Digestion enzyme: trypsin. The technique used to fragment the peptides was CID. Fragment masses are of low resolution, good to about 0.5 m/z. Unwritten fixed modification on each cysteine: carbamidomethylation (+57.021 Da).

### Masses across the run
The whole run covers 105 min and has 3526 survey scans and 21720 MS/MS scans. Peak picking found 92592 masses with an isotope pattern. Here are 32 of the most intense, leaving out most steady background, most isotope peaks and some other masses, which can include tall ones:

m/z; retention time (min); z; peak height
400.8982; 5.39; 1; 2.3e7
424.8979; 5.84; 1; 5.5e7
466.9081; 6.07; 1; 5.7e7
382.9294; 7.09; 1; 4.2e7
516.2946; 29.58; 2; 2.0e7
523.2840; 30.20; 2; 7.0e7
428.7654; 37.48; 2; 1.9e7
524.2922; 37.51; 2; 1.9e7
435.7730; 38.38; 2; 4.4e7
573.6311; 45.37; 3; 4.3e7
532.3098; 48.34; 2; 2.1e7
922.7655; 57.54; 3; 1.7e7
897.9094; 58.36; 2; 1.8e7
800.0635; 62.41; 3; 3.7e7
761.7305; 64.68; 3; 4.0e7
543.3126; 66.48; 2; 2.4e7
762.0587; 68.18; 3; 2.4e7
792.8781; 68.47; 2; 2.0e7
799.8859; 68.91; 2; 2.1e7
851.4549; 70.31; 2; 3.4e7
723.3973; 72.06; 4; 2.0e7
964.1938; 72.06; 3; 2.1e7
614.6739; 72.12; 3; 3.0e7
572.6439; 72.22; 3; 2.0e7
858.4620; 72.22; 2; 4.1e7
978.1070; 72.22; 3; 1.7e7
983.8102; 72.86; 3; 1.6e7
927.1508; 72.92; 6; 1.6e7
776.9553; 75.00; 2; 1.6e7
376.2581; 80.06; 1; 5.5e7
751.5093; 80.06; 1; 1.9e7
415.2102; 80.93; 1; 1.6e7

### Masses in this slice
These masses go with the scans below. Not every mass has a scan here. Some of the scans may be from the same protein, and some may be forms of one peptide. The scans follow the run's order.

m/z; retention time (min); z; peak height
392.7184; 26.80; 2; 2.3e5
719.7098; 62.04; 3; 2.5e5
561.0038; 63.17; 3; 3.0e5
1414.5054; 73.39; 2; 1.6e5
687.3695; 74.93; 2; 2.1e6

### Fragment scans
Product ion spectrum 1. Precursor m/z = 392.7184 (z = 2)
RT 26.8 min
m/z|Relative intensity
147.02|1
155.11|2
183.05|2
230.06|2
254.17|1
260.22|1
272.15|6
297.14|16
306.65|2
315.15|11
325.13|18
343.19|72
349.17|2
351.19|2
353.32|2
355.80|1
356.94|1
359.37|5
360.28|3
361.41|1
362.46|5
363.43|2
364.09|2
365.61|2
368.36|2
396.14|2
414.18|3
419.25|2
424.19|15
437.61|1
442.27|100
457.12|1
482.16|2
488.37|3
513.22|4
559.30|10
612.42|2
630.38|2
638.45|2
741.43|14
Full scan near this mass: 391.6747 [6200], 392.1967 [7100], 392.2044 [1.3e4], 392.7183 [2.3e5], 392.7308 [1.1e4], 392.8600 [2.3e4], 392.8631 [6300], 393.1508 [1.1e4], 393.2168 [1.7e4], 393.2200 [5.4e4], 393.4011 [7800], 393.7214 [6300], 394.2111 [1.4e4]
Leading candidate: GDGLVAPR, probability 85% or ALADAAPR, probability 10%
Another sequence also explains some of the peaks.
Marked peaks for the first candidate: 155.11 = b2-H2O; 272.15 = y2; 306.65 = y6 2+; 315.15 = a4; 325.13 = b4-H2O; 343.19 = y3 or b4; 414.18 = a5; 424.19 = b5-H2O; 442.27 = y4; 513.22 = b6; 612.42 = y6

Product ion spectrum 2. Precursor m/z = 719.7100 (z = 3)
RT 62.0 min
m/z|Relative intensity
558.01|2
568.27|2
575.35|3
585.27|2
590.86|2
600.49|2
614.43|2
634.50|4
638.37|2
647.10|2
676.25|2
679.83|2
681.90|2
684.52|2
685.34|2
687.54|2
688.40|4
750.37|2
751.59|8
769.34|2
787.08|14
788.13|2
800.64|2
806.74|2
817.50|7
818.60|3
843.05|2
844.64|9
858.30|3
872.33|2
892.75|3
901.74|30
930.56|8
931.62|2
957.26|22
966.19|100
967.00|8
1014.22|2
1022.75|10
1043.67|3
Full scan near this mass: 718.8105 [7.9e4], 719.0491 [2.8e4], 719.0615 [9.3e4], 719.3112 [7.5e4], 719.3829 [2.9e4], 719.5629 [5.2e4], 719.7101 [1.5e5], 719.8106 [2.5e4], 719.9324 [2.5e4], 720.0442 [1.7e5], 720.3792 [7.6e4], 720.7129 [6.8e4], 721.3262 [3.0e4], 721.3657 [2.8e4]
Leading candidate: LLENEAAYSHVIELNVGGTK, probability 90%
Marked peaks: 575.35 = y6; 688.40 = y7; 817.50 = y8; 818.60 = y8 isotope; 844.64 = y16 2+; 901.74 = y17 2+; 930.56 = y9; 931.62 = y9 isotope; 957.26 = y18-H2O 2+; 966.19 = y18 2+; 1022.75 = y19 2+

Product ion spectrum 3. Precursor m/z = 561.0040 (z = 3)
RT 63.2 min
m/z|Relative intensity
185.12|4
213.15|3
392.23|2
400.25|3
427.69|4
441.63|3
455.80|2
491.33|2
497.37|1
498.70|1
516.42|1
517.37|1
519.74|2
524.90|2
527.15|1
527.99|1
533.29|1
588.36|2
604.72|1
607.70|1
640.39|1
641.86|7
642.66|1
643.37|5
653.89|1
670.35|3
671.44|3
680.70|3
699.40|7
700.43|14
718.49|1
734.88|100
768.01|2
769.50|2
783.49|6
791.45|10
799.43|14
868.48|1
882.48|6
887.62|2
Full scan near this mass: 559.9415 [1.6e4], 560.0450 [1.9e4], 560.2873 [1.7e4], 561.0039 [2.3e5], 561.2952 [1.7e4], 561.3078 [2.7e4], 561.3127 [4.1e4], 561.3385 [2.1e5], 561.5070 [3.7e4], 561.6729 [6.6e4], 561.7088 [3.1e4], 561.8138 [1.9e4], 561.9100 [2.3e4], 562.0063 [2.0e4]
Leading candidate: VLADN[Deamidated]RLVVGGLNLVK, probability 95%
Marked peaks: 185.12 = a2; 213.15 = b2; 400.25 = y8 2+; 641.86 = y12 2+; 643.37 = y6; 670.35 = b6; 699.40 = y13 2+; 700.43 = y7; 734.88 = y14 2+; 783.49 = b7; 791.45 = y15 2+; 799.43 = y8; 882.48 = b8

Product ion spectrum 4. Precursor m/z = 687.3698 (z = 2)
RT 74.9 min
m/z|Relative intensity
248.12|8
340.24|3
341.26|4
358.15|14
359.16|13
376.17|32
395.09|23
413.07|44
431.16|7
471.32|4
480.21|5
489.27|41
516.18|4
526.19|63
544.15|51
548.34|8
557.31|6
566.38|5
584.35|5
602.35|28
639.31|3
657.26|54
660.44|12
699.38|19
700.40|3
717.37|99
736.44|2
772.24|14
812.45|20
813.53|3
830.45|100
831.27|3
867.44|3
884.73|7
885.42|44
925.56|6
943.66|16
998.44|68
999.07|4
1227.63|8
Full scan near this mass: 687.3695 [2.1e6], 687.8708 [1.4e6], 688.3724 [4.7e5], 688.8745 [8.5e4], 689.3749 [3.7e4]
Leading candidate: MDAIILDLGGDIK, probability 99%
Marked peaks: 358.15 = y3-NH3; 431.16 = b4; 471.32 = y5-H2O; 489.27 = y5; 516.18 = a5; 526.19 = b5-H2O; 544.15 = b5; 584.35 = y6-H2O; 602.35 = y6; 639.31 = b6-H2O; 657.26 = b6; 699.38 = y7-H2O; 717.37 = y7; 772.24 = b7; 812.45 = y8-H2O; 813.53 = y8-H2O isotope; 830.45 = y8; 831.27 = y8 isotope; 867.44 = b8-H2O; 885.42 = b8; 925.56 = y9-H2O; 943.66 = y9; 1227.63 = b12

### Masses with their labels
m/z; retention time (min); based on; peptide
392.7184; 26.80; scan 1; GDGLVAPR
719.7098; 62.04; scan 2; LLENEAAYSHVIELNVGGTK
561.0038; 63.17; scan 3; VLADN[Deamidated]RLVVGGLNLVK
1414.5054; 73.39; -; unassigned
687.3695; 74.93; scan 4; MDAIILDLGGDIK